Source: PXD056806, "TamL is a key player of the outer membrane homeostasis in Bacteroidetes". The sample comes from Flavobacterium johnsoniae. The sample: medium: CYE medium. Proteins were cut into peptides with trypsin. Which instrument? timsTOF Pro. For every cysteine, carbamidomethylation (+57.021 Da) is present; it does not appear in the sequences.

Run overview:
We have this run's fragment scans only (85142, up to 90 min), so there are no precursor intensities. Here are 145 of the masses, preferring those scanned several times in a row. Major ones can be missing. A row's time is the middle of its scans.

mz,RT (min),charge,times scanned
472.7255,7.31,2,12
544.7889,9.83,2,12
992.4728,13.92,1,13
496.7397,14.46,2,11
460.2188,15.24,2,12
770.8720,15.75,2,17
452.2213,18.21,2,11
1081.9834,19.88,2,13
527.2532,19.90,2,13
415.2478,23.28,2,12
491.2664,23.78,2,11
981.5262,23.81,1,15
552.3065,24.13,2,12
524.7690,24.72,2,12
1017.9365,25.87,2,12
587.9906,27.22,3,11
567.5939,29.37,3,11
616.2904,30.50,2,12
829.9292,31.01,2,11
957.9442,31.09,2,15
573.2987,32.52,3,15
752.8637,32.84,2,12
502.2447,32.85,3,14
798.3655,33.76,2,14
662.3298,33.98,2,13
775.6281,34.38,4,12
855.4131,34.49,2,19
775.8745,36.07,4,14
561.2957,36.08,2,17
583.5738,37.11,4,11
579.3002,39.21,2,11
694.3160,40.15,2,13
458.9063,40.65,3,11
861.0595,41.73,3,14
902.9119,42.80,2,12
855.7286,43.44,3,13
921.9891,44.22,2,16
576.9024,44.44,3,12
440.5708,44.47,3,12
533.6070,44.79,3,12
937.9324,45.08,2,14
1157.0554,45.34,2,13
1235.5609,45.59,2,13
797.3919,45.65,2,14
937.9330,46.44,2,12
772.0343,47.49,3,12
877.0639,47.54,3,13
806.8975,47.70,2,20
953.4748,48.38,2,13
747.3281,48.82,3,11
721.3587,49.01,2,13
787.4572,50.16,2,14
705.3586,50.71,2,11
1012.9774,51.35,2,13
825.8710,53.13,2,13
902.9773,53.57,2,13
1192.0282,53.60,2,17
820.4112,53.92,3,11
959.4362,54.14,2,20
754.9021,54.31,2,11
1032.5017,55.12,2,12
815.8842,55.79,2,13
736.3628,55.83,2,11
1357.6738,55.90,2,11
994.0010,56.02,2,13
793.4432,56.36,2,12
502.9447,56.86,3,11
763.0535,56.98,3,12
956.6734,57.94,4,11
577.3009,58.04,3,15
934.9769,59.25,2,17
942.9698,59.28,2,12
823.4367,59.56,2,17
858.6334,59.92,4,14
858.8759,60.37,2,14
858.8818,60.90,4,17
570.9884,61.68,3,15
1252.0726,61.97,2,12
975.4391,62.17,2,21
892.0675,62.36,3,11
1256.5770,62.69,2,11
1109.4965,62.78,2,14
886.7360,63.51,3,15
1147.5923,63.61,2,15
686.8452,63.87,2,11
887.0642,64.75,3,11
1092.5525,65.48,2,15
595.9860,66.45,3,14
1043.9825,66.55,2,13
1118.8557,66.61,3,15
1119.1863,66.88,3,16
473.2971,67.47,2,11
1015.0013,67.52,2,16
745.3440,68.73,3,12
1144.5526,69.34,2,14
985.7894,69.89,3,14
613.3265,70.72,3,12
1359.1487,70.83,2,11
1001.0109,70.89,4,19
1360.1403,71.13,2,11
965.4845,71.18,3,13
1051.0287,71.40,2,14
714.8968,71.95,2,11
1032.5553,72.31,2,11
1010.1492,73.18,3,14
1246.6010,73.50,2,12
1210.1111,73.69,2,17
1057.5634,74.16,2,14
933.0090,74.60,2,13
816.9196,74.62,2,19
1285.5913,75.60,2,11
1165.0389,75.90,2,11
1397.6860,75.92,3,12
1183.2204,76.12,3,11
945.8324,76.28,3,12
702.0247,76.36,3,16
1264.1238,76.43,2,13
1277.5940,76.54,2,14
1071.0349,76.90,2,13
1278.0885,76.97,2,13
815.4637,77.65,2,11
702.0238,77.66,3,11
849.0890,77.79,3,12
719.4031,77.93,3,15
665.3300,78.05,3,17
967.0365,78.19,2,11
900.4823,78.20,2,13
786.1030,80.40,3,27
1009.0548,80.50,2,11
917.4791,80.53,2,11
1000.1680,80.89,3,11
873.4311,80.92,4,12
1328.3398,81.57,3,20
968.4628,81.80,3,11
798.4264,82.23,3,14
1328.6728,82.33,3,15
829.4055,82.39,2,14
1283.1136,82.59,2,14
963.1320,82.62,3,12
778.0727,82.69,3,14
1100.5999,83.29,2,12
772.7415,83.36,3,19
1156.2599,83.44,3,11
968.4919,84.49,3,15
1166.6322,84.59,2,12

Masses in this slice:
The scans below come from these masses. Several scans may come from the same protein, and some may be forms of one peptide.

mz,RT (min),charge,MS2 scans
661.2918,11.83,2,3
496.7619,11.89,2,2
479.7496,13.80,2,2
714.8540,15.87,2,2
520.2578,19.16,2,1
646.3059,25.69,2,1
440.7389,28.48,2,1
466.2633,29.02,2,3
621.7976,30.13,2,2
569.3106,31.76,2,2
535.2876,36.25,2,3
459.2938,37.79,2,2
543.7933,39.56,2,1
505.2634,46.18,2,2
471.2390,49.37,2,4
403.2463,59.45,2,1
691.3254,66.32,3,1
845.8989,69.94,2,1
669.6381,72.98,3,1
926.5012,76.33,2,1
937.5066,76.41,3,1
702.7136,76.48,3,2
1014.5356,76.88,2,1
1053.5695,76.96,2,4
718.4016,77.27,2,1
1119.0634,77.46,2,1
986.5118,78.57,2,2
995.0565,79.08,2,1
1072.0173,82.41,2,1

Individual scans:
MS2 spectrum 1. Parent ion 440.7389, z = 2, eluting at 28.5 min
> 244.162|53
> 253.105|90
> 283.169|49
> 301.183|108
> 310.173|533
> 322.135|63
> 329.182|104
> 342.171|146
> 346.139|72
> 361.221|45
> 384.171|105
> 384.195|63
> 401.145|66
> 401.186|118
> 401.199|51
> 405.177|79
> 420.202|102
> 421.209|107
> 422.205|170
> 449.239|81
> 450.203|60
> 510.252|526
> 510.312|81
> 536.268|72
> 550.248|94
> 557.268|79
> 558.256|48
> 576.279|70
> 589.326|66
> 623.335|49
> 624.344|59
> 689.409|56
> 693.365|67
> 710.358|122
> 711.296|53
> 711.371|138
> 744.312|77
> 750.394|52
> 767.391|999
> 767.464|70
Best hit: LGSLAEYK [80%]
From: Peptidyl-tRNA hydrolase (pth, A0A1M5HD77), if the peptide is right
Peaks accounted for: 310.173: y2, 510.252: y4, 623.335: y5, 710.358: y6, 767.391: y7, 384.195: y7++, 421.209: y3-H2O, 401.199: SLAE internal

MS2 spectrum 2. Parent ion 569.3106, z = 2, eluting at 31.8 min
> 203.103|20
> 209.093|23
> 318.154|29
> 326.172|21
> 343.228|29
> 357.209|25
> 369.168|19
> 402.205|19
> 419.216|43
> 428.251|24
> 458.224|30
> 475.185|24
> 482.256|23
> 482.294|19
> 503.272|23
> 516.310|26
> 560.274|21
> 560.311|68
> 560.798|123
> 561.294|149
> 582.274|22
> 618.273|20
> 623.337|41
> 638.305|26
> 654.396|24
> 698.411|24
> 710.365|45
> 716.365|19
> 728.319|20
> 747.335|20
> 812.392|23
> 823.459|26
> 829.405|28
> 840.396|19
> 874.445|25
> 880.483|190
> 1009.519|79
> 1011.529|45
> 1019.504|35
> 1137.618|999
Best hit: KEGLSFETVK [99%]
From: Peptidyl-tRNA hydrolase (pth, A0A1M5HD77)
Peaks accounted for: 623.337: y5, 710.365: y6, 823.459: y7, 880.483: y8, 1009.519: y9, 428.251: b4, 874.445: b8-H2O, 560.311: precursor-H2O++, 560.798: precursor-NH3++, 1137.618: precursor

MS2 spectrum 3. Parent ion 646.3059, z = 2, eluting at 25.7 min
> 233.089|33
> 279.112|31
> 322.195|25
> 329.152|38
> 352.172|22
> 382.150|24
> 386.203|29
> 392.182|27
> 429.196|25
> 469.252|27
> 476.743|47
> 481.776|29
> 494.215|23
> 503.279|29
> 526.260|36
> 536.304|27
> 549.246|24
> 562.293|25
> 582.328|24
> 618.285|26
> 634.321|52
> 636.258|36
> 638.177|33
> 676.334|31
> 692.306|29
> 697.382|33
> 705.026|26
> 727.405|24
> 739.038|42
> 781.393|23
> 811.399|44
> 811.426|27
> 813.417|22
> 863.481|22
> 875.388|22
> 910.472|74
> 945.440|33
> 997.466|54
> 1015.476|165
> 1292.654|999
Best hit: SMYVNDLAHNK [90%]
From: Undecaprenyl-phosphate galactose phosphotransferase/putative colanic acid biosysnthesis UDP-glucose lipid carrier transferase (SAMN05444388_102575, A0A1M5JL24)
Peaks accounted for: 469.252: y4, 582.328: y5, 811.399: y7, 910.472: y8, 382.150: b3

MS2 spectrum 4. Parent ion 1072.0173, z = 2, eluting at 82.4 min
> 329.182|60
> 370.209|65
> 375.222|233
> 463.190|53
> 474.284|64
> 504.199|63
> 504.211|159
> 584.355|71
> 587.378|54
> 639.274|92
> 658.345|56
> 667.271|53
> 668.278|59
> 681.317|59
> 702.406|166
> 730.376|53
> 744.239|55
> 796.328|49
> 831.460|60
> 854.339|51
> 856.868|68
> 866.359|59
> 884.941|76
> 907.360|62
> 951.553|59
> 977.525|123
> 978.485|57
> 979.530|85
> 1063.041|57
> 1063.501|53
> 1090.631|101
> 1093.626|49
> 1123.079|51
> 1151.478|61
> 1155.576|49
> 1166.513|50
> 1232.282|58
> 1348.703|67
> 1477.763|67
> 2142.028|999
Best hit: STWEYQEELFQDIVDLK [99%]
From: Octanoyltransferase (lipB, A5FIL6)
Peaks accounted for: 375.222: y3, 474.284: y4, 587.378: y5, 702.406: y6, 977.525: y8, 1090.631: y9, 1348.703: y11, 884.941: y14++, 504.211: b4, 667.271: b5, 1166.513: b9, 730.376: y12-NH3++, 907.360: b7-NH3, 1063.501: precursor-NH3++

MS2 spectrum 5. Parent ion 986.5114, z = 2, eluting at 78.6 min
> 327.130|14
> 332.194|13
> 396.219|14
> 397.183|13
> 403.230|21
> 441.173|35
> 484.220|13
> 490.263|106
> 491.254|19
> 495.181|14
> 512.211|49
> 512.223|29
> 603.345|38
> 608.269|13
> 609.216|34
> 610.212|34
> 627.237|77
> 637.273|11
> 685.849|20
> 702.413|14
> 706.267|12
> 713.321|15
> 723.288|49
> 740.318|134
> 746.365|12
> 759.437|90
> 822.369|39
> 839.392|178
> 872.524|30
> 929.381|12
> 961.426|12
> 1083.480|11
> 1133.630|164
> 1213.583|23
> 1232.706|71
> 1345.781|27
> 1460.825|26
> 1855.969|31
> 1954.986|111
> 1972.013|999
Best hit: DPNNADLVFNLGVLSANAK [99%]
From: Tetratricopeptide TPR_2 repeat protein (Fjoh_2585, A5FGQ1)
Peaks accounted for: 332.194: y3, 403.230: y4, 490.263: y5, 603.345: y6, 702.413: y7, 759.437: y8, 872.524: y9, 1133.630: y11, 1232.706: y12, 1345.781: y13, 1460.825: y14, 327.130: b3, 441.173: b4, 512.211: b5, 627.237: b6, 740.318: b7, 839.392: b8, 1213.583: b11, 495.181: b5-NH3, 610.212: b6-NH3, 723.288: b7-NH3, 822.369: b8-NH3, 1083.480: b10-NH3, 1972.013: precursor, 397.183: PNNA internal

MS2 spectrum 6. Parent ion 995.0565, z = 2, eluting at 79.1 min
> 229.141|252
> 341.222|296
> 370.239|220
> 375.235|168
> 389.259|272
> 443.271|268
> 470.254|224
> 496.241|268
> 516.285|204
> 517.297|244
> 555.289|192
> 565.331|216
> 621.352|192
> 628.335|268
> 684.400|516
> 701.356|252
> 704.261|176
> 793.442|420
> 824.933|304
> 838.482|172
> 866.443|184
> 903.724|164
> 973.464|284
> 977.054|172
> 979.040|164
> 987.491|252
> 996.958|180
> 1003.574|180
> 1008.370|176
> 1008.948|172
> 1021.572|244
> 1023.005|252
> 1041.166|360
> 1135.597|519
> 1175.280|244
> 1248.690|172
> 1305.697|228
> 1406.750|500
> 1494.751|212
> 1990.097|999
Best hit: LLNELTGLDNIYLEQLK [90%]
From: NUDIX hydrolase (BKM63_05080, A0A1J7CCP8)
Peaks accounted for: 517.297: y4, 793.442: y6, 1135.597: y9, 1248.690: y10, 1305.697: y11, 1406.750: y12, 824.933: y14++, 341.222: b3, 470.254: b4, 684.400: b6, 565.331: b5-H2O

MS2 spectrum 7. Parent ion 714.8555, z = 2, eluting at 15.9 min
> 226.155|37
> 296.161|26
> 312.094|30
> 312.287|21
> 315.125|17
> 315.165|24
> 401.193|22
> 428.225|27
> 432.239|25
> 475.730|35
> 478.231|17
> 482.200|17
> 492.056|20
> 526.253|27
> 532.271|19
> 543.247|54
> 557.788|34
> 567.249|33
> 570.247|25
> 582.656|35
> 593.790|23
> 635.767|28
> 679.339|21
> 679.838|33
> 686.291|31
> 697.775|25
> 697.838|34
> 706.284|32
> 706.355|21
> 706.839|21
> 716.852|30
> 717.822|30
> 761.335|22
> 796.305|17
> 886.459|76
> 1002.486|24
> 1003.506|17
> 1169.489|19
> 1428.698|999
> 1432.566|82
Best hit: ANELDPKNDDVAK [90%]
From: Tetratricopeptide TPR_2 repeat protein (Fjoh_2585, A5FGQ1)
Peaks accounted for: 432.239: y4, 886.459: y8, 557.788: y10++, 679.339: y12++, 315.125: b3, 543.247: b5, 1428.698: precursor, 679.838: y12++ M+1

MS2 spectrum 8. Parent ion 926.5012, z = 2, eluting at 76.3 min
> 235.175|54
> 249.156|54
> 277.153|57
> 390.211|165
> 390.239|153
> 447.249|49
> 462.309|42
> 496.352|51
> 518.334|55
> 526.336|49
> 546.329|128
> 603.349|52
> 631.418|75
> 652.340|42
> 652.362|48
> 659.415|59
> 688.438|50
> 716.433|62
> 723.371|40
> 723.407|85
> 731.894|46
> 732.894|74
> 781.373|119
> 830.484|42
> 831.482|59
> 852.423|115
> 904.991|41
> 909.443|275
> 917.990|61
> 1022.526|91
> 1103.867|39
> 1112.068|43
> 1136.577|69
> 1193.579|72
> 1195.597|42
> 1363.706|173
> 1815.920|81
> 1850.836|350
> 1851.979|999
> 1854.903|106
Best hit: YLIVGLGNIGAEYVNTR [99%]
From: Peptidyl-tRNA hydrolase (pth, A0A1M5HD77)
Peaks accounted for: 390.211: y3, 652.340: y5, 781.373: y6, 852.423: y7, 909.443: y8, 1022.526: y9, 1136.577: y10, 1193.579: y11, 731.894: y14++, 277.153: b2, 390.239: b3, 546.329: b5, 659.415: b6, 716.433: b7, 830.484: b8, 1363.706: b13, 723.371: y14-NH3++, 249.156: a2, 518.334: a5, 631.418: a6, 688.438: a7, 917.990: precursor-NH3++

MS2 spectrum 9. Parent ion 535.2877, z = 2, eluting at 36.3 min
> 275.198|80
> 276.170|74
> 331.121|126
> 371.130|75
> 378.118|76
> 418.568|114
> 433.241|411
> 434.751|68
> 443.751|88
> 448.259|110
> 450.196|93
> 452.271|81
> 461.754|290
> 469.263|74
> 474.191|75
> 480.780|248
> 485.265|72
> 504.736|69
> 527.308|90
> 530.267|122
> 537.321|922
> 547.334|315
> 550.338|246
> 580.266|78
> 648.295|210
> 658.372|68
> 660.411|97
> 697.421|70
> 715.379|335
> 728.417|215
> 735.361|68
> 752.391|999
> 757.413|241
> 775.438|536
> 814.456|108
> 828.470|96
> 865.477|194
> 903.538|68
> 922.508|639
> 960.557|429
Best hit: FGISDQFKK [99%]
From: Peptidyl-tRNA hydrolase (pth, A0A1M5HD77)
Peaks accounted for: 550.338: y4, 752.391: y6, 865.477: y7, 433.241: y7++, 922.508: y8, 461.754: y8++, 648.295: b6, 735.361: y6-NH3

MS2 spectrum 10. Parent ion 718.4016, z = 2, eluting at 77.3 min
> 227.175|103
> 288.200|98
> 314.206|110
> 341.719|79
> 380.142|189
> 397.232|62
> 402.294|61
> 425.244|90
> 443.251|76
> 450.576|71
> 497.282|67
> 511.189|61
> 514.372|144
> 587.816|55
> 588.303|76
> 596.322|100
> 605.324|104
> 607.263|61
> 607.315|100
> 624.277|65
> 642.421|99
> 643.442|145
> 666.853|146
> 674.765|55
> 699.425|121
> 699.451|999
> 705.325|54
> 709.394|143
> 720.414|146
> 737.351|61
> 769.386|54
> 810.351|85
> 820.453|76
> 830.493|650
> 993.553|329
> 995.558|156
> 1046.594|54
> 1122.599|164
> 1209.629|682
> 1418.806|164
Best hit: LLSEYMGQLLLR [99%]
From: 1-acyl-sn-glycerol-3-phosphate acyltransferase (SAMN05444388_101670, A0A1M5H237)
Peaks accounted for: 288.200: y2, 514.372: y4, 642.421: y5, 699.451: y6, 830.493: y7, 993.553: y8, 497.282: y8++, 1122.599: y9, 1209.629: y10, 605.324: y10++, 227.175: b2, 314.206: b3, 443.251: b4, 737.351: b6, 341.719: y6-NH3++, 596.322: y10-H2O++, 425.244: b4-H2O, 588.303: b5-H2O, 709.394: precursor-H2O++, 380.142: SEY internal, 511.189: SEYM internal

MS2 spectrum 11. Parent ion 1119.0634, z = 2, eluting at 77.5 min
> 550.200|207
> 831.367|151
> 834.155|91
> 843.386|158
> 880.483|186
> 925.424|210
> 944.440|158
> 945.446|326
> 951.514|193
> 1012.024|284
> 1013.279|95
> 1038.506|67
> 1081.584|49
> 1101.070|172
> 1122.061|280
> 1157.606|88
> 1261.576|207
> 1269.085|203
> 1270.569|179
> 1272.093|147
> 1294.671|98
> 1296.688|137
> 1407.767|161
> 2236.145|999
Best hit: TNPDDSSLILTEANLYLETK [60%]
From: Tetratricopeptide TPR_2 repeat protein (Fjoh_2585, A5FGQ1), if the peptide is right
Peaks accounted for: 880.483: y7, 951.514: y8, 1294.671: y11, 1407.767: y12, 925.424: b9-H2O, 1038.506: b10-H2O

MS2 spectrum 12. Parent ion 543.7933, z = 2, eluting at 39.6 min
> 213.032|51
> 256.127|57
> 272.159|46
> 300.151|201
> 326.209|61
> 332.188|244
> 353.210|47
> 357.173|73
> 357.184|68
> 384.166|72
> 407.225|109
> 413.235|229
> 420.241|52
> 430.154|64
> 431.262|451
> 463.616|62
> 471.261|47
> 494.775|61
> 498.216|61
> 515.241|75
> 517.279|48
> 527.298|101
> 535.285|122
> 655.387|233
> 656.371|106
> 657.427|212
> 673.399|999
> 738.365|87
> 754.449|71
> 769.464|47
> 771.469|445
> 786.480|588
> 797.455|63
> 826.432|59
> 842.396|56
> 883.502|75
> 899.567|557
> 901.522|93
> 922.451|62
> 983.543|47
Best hit: DAENLIVNAK [90%]
From: Tetratricopeptide TPR_2 repeat protein (Fjoh_2585, A5FGQ1)
Peaks accounted for: 332.188: y3, 431.262: y4, 657.427: y6, 771.469: y7, 430.154: b4, 754.449: y7-NH3, 738.365: b7-NH3, 922.451: b9-H2O, 357.173: ENL internal
Looks chimeric with: DALIEQLKR/2 at m/z 543.32, with 413.235: b4, 673.399: y5, 786.480: y6, 899.567: y7

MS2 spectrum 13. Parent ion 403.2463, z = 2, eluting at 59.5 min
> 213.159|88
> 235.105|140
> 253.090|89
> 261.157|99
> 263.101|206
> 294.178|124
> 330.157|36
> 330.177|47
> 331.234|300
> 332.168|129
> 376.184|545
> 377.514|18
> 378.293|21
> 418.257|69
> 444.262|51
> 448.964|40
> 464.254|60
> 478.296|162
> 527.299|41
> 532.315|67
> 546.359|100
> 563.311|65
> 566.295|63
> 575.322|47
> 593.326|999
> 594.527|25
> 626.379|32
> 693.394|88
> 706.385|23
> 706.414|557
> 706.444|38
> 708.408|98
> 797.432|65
Best hit: VLDFLAK [98%]
From: Peptidyl-tRNA hydrolase (pth, A0A1M5HD77)
Peaks accounted for: 331.234: y3, 478.296: y4, 593.326: y5, 706.414: y6, 213.159: b2, 575.322: y5-H2O, 235.105: DF-CO internal, 261.157: FL internal, 263.101: DF internal, 376.184: LDF internal

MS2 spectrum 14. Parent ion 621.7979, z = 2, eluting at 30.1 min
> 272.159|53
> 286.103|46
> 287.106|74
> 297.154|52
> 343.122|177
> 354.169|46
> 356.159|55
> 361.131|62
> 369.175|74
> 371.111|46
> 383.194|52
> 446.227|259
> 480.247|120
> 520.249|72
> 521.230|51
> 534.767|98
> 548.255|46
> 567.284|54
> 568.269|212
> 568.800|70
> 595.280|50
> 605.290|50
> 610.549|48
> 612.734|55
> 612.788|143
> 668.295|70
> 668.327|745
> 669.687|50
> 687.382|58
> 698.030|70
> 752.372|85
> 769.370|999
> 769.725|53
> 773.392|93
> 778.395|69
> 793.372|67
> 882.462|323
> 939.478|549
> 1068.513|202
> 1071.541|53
Best hit: SSEGLTTSGFEK [99%]
From: 1-acyl-sn-glycerol-3-phosphate acyltransferase (SAMN05444388_101670, A0A1M5H237)
Peaks accounted for: 480.247: y4, 567.284: y5, 668.327: y6, 769.370: y7, 882.462: y8, 939.478: y9, 1068.513: y10, 534.767: y10++, 361.131: b4, 286.103: b3-H2O, 343.122: b4-H2O, 612.788: precursor-H2O++, 272.159: GLT internal

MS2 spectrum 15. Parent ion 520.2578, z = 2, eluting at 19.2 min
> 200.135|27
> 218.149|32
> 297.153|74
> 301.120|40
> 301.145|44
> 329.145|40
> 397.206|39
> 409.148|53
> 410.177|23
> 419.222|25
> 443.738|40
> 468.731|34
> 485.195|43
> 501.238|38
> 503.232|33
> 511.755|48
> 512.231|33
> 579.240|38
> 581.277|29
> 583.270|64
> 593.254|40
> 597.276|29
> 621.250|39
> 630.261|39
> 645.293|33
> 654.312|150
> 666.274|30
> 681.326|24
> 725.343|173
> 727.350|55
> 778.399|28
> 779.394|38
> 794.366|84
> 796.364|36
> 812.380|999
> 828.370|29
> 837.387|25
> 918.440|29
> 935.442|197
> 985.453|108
Best hit: NLSAAADSYK [99%]
From: Tetratricopeptide TPR_2 repeat protein (Fjoh_2585, A5FGQ1)
Peaks accounted for: 397.206: y3, 512.231: y4, 583.270: y5, 654.312: y6, 725.343: y7, 812.380: y8, 794.366: y8-H2O, 297.153: b3-H2O, 200.135: a2, 329.145: AAAD internal

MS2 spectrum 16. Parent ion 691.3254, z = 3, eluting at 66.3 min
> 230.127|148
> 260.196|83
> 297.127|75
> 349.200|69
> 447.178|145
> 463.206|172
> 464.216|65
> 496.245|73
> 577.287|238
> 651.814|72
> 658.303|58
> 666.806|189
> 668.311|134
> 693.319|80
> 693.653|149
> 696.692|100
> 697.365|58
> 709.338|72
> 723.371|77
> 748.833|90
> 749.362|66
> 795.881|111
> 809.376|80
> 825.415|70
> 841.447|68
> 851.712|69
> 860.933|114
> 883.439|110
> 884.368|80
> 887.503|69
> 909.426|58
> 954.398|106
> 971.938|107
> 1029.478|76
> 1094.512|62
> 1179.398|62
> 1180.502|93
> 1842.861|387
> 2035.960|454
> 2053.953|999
Best hit: QTSFLYHTGLDTMSDDLK [90%]
From: DUF4835 family protein (SAMN05444388_104110, A0A1M5MB69)
Peaks accounted for: 260.196: y2, 809.376: y7, 1094.512: y10, 666.806: y12++, 1842.861: y16, 464.216: b4, 577.287: b5, 658.303: y12-NH3++, 795.881: y14-H2O++

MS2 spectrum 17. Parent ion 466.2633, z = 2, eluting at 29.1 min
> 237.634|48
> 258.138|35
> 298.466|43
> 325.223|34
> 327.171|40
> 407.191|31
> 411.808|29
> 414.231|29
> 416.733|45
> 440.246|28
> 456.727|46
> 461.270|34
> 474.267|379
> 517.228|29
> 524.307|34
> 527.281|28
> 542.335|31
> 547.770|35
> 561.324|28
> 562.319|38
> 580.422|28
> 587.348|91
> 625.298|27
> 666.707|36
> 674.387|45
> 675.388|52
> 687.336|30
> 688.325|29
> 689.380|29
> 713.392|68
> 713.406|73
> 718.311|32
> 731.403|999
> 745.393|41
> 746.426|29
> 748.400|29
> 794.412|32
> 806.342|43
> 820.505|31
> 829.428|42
Best hit: unknown

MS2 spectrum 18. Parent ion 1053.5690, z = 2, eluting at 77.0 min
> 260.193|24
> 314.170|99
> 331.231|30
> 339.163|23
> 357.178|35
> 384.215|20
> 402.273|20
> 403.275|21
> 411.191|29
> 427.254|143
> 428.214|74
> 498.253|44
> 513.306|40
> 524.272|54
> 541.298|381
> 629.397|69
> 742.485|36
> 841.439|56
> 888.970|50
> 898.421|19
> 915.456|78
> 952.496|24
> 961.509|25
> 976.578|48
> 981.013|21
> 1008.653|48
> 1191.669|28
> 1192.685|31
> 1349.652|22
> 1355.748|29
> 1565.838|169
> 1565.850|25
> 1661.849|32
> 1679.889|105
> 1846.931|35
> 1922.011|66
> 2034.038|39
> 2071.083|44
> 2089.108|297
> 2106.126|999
Best hit: AIEINPNYTNAYLNLAALK [99%]
From: Tetratricopeptide TPR_2 repeat protein (Fjoh_2585, A5FGQ1)
Peaks accounted for: 260.193: y2, 331.231: y3, 402.273: y4, 629.397: y6, 742.485: y7, 976.578: y9, 1191.669: y11, 1565.838: y14, 1679.889: y15, 1922.011: y17, 961.509: y17++, 314.170: b3, 427.254: b4, 541.298: b5, 915.456: b8, 1846.931: b17, 1661.849: y15-H2O, 952.496: y17-H2O++, 524.272: b5-NH3, 898.421: b8-NH3, 513.306: a5, 2106.126: precursor, 339.163: EIN-H2O internal, 357.178: EIN internal

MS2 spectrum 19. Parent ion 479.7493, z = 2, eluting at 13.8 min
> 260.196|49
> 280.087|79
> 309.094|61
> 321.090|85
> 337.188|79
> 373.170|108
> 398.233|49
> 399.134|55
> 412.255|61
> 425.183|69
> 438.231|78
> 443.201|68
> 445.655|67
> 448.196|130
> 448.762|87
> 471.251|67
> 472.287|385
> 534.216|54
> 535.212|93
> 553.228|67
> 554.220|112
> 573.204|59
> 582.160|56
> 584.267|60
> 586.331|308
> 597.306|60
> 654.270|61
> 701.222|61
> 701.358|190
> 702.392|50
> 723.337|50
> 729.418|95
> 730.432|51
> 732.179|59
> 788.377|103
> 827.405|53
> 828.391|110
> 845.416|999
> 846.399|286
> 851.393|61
Best hit: IGSDNPVTR [99%]
From: 1-acyl-sn-glycerol-3-phosphate acyltransferase (SAMN05444388_101670, A0A1M5H237)
Peaks accounted for: 472.287: y4, 586.331: y5, 701.358: y6, 845.416: y8, 373.170: b4, 584.267: b6, 827.405: y8-H2O, 828.391: y8-NH3

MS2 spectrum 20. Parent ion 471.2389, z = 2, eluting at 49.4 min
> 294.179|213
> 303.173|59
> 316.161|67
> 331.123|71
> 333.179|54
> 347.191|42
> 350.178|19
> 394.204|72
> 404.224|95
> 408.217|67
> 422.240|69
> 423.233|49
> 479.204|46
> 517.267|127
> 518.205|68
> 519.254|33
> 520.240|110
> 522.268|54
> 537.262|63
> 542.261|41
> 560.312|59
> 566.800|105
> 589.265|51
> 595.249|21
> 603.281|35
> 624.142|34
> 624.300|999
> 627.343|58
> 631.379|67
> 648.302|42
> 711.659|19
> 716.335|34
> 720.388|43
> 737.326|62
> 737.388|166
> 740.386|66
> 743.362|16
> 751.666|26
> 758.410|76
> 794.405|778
Relative to scan 9, this peptide measures about 128.10 Da lighter. Recurring here: scan 9's b6. Shifted by that mass: that scan's y4 to 422.240 (y3 here), y6 to 624.300 (y5 here), y7 to 737.388 (y6 here), y8 to 794.405 (y7 here).
Best hit: FGISDQFK [99%]
From: Peptidyl-tRNA hydrolase (pth, A0A1M5HD77)
Peaks accounted for: 294.179: y2, 422.240: y3, 537.262: y4, 624.300: y5, 737.388: y6, 794.405: y7, 520.240: b5, 648.302: b6, 519.254: y4-H2O, 331.123: SDQ internal

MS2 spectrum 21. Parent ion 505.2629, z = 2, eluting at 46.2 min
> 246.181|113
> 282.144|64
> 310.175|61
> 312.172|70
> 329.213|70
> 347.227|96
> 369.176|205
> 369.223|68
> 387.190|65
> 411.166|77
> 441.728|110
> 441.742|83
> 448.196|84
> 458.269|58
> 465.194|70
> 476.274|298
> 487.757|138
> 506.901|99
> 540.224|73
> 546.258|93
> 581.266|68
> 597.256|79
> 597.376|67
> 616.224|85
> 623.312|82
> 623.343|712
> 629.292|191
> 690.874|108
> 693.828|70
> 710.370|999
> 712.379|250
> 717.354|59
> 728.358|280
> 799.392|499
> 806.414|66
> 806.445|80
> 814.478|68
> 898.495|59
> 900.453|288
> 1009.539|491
Best hit: EGLSFETVK [99%]
From: Peptidyl-tRNA hydrolase (pth, A0A1M5HD77)
Peaks accounted for: 246.181: y2, 347.227: y3, 476.274: y4, 623.343: y5, 312.172: y5++, 710.370: y6, 387.190: b4, 329.213: y3-H2O, 282.144: b3-H2O, 369.176: b4-H2O, 465.194: SFET internal

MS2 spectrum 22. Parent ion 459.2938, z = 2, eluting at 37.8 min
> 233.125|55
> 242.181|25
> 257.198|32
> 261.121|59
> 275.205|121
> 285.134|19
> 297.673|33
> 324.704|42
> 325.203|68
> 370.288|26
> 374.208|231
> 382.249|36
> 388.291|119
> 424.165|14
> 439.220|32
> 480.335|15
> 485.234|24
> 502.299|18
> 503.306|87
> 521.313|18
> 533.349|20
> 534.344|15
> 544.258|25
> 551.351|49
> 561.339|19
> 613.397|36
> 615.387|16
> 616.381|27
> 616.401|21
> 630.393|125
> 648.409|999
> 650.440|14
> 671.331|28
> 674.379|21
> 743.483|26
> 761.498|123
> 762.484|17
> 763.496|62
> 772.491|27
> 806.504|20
Best hit: GVIPYLKK [99%]
From: Tetratricopeptide TPR_2 repeat protein (Fjoh_2585, A5FGQ1)
Peaks accounted for: 275.205: y2, 388.291: y3, 551.351: y4, 648.409: y5, 324.704: y5++, 761.498: y6, 257.198: y2-H2O, 242.181: a3, 233.125: PY-CO internal, 261.121: PY internal, 374.208: IPY internal, 502.299: PYLK internal

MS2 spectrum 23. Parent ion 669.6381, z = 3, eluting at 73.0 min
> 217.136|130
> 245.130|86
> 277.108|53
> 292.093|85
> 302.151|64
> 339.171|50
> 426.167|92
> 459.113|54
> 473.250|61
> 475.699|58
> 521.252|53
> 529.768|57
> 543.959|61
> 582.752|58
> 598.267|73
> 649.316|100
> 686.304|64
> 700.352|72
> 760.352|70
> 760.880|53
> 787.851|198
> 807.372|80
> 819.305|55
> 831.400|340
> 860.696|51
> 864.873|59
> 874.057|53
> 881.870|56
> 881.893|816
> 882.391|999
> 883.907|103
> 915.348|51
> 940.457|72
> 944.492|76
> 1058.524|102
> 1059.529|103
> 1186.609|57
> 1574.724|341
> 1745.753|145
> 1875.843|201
Best hit: MIGMGSDEQNLMDYFKK [99%]
From: 1-acyl-sn-glycerol-3-phosphate acyltransferase (SAMN05444388_101670, A0A1M5H237)
Peaks accounted for: 700.352: y5, 831.400: y6, 944.492: y7, 1058.524: y8, 529.768: y8++, 1574.724: y13, 787.851: y13++, 881.893: y15++, 1875.843: y16, 245.130: b2, 302.151: b3, 521.252: y8-NH3++, 649.316: y10-H2O++, 1745.753: y15-NH3, 217.136: a2, 882.391: y15++ M+1, 1059.529: y8 M+1

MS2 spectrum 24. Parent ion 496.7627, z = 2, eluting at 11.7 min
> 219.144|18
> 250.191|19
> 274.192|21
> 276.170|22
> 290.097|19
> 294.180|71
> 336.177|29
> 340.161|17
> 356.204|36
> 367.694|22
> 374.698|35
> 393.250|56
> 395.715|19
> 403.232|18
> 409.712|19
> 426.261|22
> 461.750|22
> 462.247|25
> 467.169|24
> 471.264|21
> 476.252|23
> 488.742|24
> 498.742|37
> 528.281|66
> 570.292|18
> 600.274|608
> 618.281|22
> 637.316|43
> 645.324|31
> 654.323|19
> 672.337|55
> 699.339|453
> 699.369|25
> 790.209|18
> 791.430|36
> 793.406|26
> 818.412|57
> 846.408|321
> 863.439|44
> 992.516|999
Best hit: AQREDVFK [99%]
From: Tetratricopeptide TPR_2 repeat protein (Fjoh_2585, A5FGQ1)
Peaks accounted for: 294.180: y2, 393.250: y3, 637.316: y5, 793.406: y6, 356.204: b3, 600.274: b5, 699.339: b6, 846.408: b7, 276.170: y2-H2O, 818.412: a7, 992.516: precursor

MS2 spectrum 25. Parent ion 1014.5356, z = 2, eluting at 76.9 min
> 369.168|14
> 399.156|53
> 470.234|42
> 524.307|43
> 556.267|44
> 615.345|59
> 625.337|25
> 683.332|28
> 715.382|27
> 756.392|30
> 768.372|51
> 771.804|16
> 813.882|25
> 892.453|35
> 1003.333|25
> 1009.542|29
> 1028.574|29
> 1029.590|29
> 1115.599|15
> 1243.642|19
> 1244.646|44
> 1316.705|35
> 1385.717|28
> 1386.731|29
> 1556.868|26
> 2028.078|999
Best hit: LGQSSGIAAQSLEYVLTYK [90%]
From: Transporter, hydrophobe/amphiphile efflux-1 (HAE1) family (Fjoh_4408, A5FBL0)
Peaks accounted for: 524.307: y4, 1028.574: y8, 1115.599: y9, 1243.642: y10, 1385.717: y12, 625.337: b7-H2O, 1386.731: y12 M+1

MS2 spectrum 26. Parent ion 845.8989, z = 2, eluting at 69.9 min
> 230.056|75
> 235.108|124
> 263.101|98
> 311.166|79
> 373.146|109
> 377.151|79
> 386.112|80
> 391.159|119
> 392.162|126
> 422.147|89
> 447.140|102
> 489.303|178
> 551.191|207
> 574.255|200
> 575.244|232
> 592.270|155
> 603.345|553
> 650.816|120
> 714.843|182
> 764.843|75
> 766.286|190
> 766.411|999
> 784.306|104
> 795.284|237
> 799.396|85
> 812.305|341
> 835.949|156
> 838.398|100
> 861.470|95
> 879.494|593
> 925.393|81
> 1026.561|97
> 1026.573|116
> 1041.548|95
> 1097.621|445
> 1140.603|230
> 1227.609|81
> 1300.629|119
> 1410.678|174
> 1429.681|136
Best hit: DFQCNFIYNTIQK [99%]
From: 1-acyl-sn-glycerol-3-phosphate acyltransferase (SAMN05444388_101670, A0A1M5H237)
Peaks accounted for: 489.303: y4, 603.345: y5, 766.411: y6, 879.494: y7, 1026.561: y8, 1140.603: y9, 1300.629: y10, 650.816: y10++, 714.843: y11++, 263.101: b2, 391.159: b3, 551.191: b4, 812.305: b6, 925.393: b7, 861.470: y7-H2O, 1410.678: y11-H2O, 373.146: b3-H2O, 795.284: b6-NH3, 235.108: a2, 784.306: a6, 422.147: CNF internal

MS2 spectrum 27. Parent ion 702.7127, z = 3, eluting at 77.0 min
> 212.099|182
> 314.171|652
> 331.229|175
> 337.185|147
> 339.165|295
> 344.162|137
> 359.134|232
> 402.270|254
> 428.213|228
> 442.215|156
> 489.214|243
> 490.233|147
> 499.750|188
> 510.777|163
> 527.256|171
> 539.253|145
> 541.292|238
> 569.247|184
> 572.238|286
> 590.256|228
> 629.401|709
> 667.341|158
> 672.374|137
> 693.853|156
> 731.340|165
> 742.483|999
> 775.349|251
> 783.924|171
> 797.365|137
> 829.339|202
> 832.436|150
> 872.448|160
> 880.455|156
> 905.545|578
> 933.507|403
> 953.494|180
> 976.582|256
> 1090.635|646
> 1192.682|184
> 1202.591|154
Same neutral mass as scan 18, at another charge and at about the same time. Shared peaks include that scan's b3, b5, y3, y4, y6, y7 and y9.
Best hit: AIEINPNYTNAYLNLAALK [99%]
From: Tetratricopeptide TPR_2 repeat protein (Fjoh_2585, A5FGQ1)
Peaks accounted for: 331.229: y3, 402.270: y4, 629.401: y6, 742.483: y7, 905.545: y8, 976.582: y9, 1090.635: y10, 314.171: b3, 541.292: b5, 590.256: PNYTN internal

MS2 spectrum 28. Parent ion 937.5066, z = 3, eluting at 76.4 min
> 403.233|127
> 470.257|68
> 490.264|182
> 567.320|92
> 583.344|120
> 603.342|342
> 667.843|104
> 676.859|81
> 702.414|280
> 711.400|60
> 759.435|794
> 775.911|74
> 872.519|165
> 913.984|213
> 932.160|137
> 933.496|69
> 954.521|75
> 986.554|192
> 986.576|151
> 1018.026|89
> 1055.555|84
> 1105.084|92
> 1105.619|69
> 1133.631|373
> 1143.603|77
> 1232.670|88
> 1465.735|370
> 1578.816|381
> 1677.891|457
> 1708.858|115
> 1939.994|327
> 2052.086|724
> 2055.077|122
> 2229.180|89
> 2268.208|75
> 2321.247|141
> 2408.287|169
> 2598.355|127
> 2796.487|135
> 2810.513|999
Against scan 5, this peptide measures about 838.49 Da heavier. Recurring here: that scan's y4, y5, y6, y7, y8, y9 and y11. Shifted by that mass: that scan's b6 to 1465.735 (b14 here), b7 to 1578.816 (b15 here), b8 to 1677.891 (b16 here), b11 to 2052.086 (b19 here).
Best hit: LVGEALQKDPNNADLVFNLGVLSANAK [99%]
From: Tetratricopeptide TPR_2 repeat protein (Fjoh_2585, A5FGQ1)
Peaks accounted for: 403.233: y4, 490.264: y5, 603.342: y6, 702.414: y7, 759.435: y8, 872.519: y9, 986.554: y10, 1133.631: y11, 567.320: y11++, 2598.355: y25, 470.257: b5, 583.344: b6, 711.400: b7, 954.521: b9, 1465.735: b14, 1578.816: b15, 1677.891: b16, 2052.086: b19, 2321.247: b22, 2408.287: b23, 1018.026: b19-NH3++, 2810.513: precursor

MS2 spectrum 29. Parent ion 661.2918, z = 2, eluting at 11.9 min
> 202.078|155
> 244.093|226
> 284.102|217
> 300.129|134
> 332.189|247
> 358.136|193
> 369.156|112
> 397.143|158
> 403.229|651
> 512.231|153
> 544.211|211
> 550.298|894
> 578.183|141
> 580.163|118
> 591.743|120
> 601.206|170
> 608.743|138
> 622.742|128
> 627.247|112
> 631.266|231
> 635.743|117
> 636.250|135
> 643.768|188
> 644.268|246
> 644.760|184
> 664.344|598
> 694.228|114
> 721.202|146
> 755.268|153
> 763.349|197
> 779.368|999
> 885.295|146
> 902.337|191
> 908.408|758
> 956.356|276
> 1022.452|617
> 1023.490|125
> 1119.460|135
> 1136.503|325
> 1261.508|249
Best hit: ANNNEDNFANAK [99%]
From: Tetratricopeptide TPR_2 repeat protein (Fjoh_2585, A5FGQ1)
Peaks accounted for: 332.189: y3, 403.229: y4, 550.298: y5, 664.344: y6, 779.368: y7, 908.408: y8, 1022.452: y9, 1136.503: y10, 300.129: b3, 1119.460: y10-NH3, 397.143: b4-NH3, 902.337: b8-NH3, 244.093: NE internal, 358.136: NNE internal

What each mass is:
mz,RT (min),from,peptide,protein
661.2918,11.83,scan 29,ANNNEDNFANAK,Tetratricopeptide TPR_2 repeat protein (A5FGQ1)
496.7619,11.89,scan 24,AQREDVFK,Tetratricopeptide TPR_2 repeat protein (A5FGQ1)
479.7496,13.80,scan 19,IGSDNPVTR,1-acyl-sn-glycerol-3-phosphate acyltransferase (A0A1M5H237)
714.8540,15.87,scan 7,ANELDPKNDDVAK,Tetratricopeptide TPR_2 repeat protein (A5FGQ1)
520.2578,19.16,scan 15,NLSAAADSYK,Tetratricopeptide TPR_2 repeat protein (A5FGQ1)
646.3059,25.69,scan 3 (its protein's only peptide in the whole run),SMYVNDLAHNK,Undecaprenyl-phosphate galactose phosphotransferase/putative colanic acid biosysnthesis UDP-glucose lipid carrier transferase (A0A1M5JL24) (rests on one peptide)
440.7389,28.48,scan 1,LGSLAEYK (uncertain),"pth, if the peptide is right"
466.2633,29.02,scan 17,not assigned,-
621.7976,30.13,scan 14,SSEGLTTSGFEK,1-acyl-sn-glycerol-3-phosphate acyltransferase (A0A1M5H237)
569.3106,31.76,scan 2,KEGLSFETVK,pth
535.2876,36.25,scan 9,FGISDQFKK,pth
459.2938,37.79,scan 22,GVIPYLKK,Tetratricopeptide TPR_2 repeat protein (A5FGQ1)
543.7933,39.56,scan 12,DAENLIVNAK,Tetratricopeptide TPR_2 repeat protein (A5FGQ1)
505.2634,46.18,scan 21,EGLSFETVK,pth
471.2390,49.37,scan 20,FGISDQFK,pth
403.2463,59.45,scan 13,VLDFLAK,pth
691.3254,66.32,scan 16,QTSFLYHTGLDTMSDDLK,DUF4835 family protein (A0A1M5MB69)
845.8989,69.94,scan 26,DFQCNFIYNTIQK,1-acyl-sn-glycerol-3-phosphate acyltransferase (A0A1M5H237)
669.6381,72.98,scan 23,MIGMGSDEQNLMDYFKK,1-acyl-sn-glycerol-3-phosphate acyltransferase (A0A1M5H237)
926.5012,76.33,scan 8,YLIVGLGNIGAEYVNTR,pth
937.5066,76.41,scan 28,LVGEALQKDPNNADLVFNLGVLSANAK,Tetratricopeptide TPR_2 repeat protein (A5FGQ1)
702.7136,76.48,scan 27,AIEINPNYTNAYLNLAALK,Tetratricopeptide TPR_2 repeat protein (A5FGQ1)
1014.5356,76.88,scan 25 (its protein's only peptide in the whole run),LGQSSGIAAQSLEYVLTYK,"Transporter, hydrophobe/amphiphile efflux-1 (HAE1) family (A5FBL0) (rests on one peptide)"
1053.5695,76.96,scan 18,AIEINPNYTNAYLNLAALK,Tetratricopeptide TPR_2 repeat protein (A5FGQ1)
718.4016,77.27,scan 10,LLSEYMGQLLLR,1-acyl-sn-glycerol-3-phosphate acyltransferase (A0A1M5H237)
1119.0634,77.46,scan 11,TNPDDSSLILTEANLYLETK (uncertain),"Tetratricopeptide TPR_2 repeat protein (A5FGQ1), if the peptide is right"
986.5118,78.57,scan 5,DPNNADLVFNLGVLSANAK,Tetratricopeptide TPR_2 repeat protein (A5FGQ1)
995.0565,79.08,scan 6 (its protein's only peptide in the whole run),LLNELTGLDNIYLEQLK,NUDIX hydrolase (A0A1J7CCP8) (rests on one peptide)
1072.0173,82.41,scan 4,STWEYQEELFQDIVDLK,lipB

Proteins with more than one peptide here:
- Scans 2, 8, 9, 13, 20 and 21: 6 peptides of Peptidyl-tRNA hydrolase (pth, A0A1M5HD77). These scans cover residues 62-78, 85-101 and 190-198 of its 246 residues. Scan 1 may belong here too.
- Scans 5, 7, 12, 15, 18, 22, 24, 27, 28 and 29: 9 peptides of Tetratricopeptide TPR_2 repeat protein (Fjoh_2585, A5FGQ1). These scans cover residues 46-55, 83-92, 196-207, 287-313, 325-343 and 372-400 of its 424 residues. Scan 11 may belong here too.
- Scans 10, 14, 19, 23 and 26: 5 peptides of 1-acyl-sn-glycerol-3-phosphate acyltransferase (SAMN05444388_101670, A0A1M5H237). These scans cover residues 56-68, 73-84, 160-171, 199-215 and 349-357 of its 378 residues.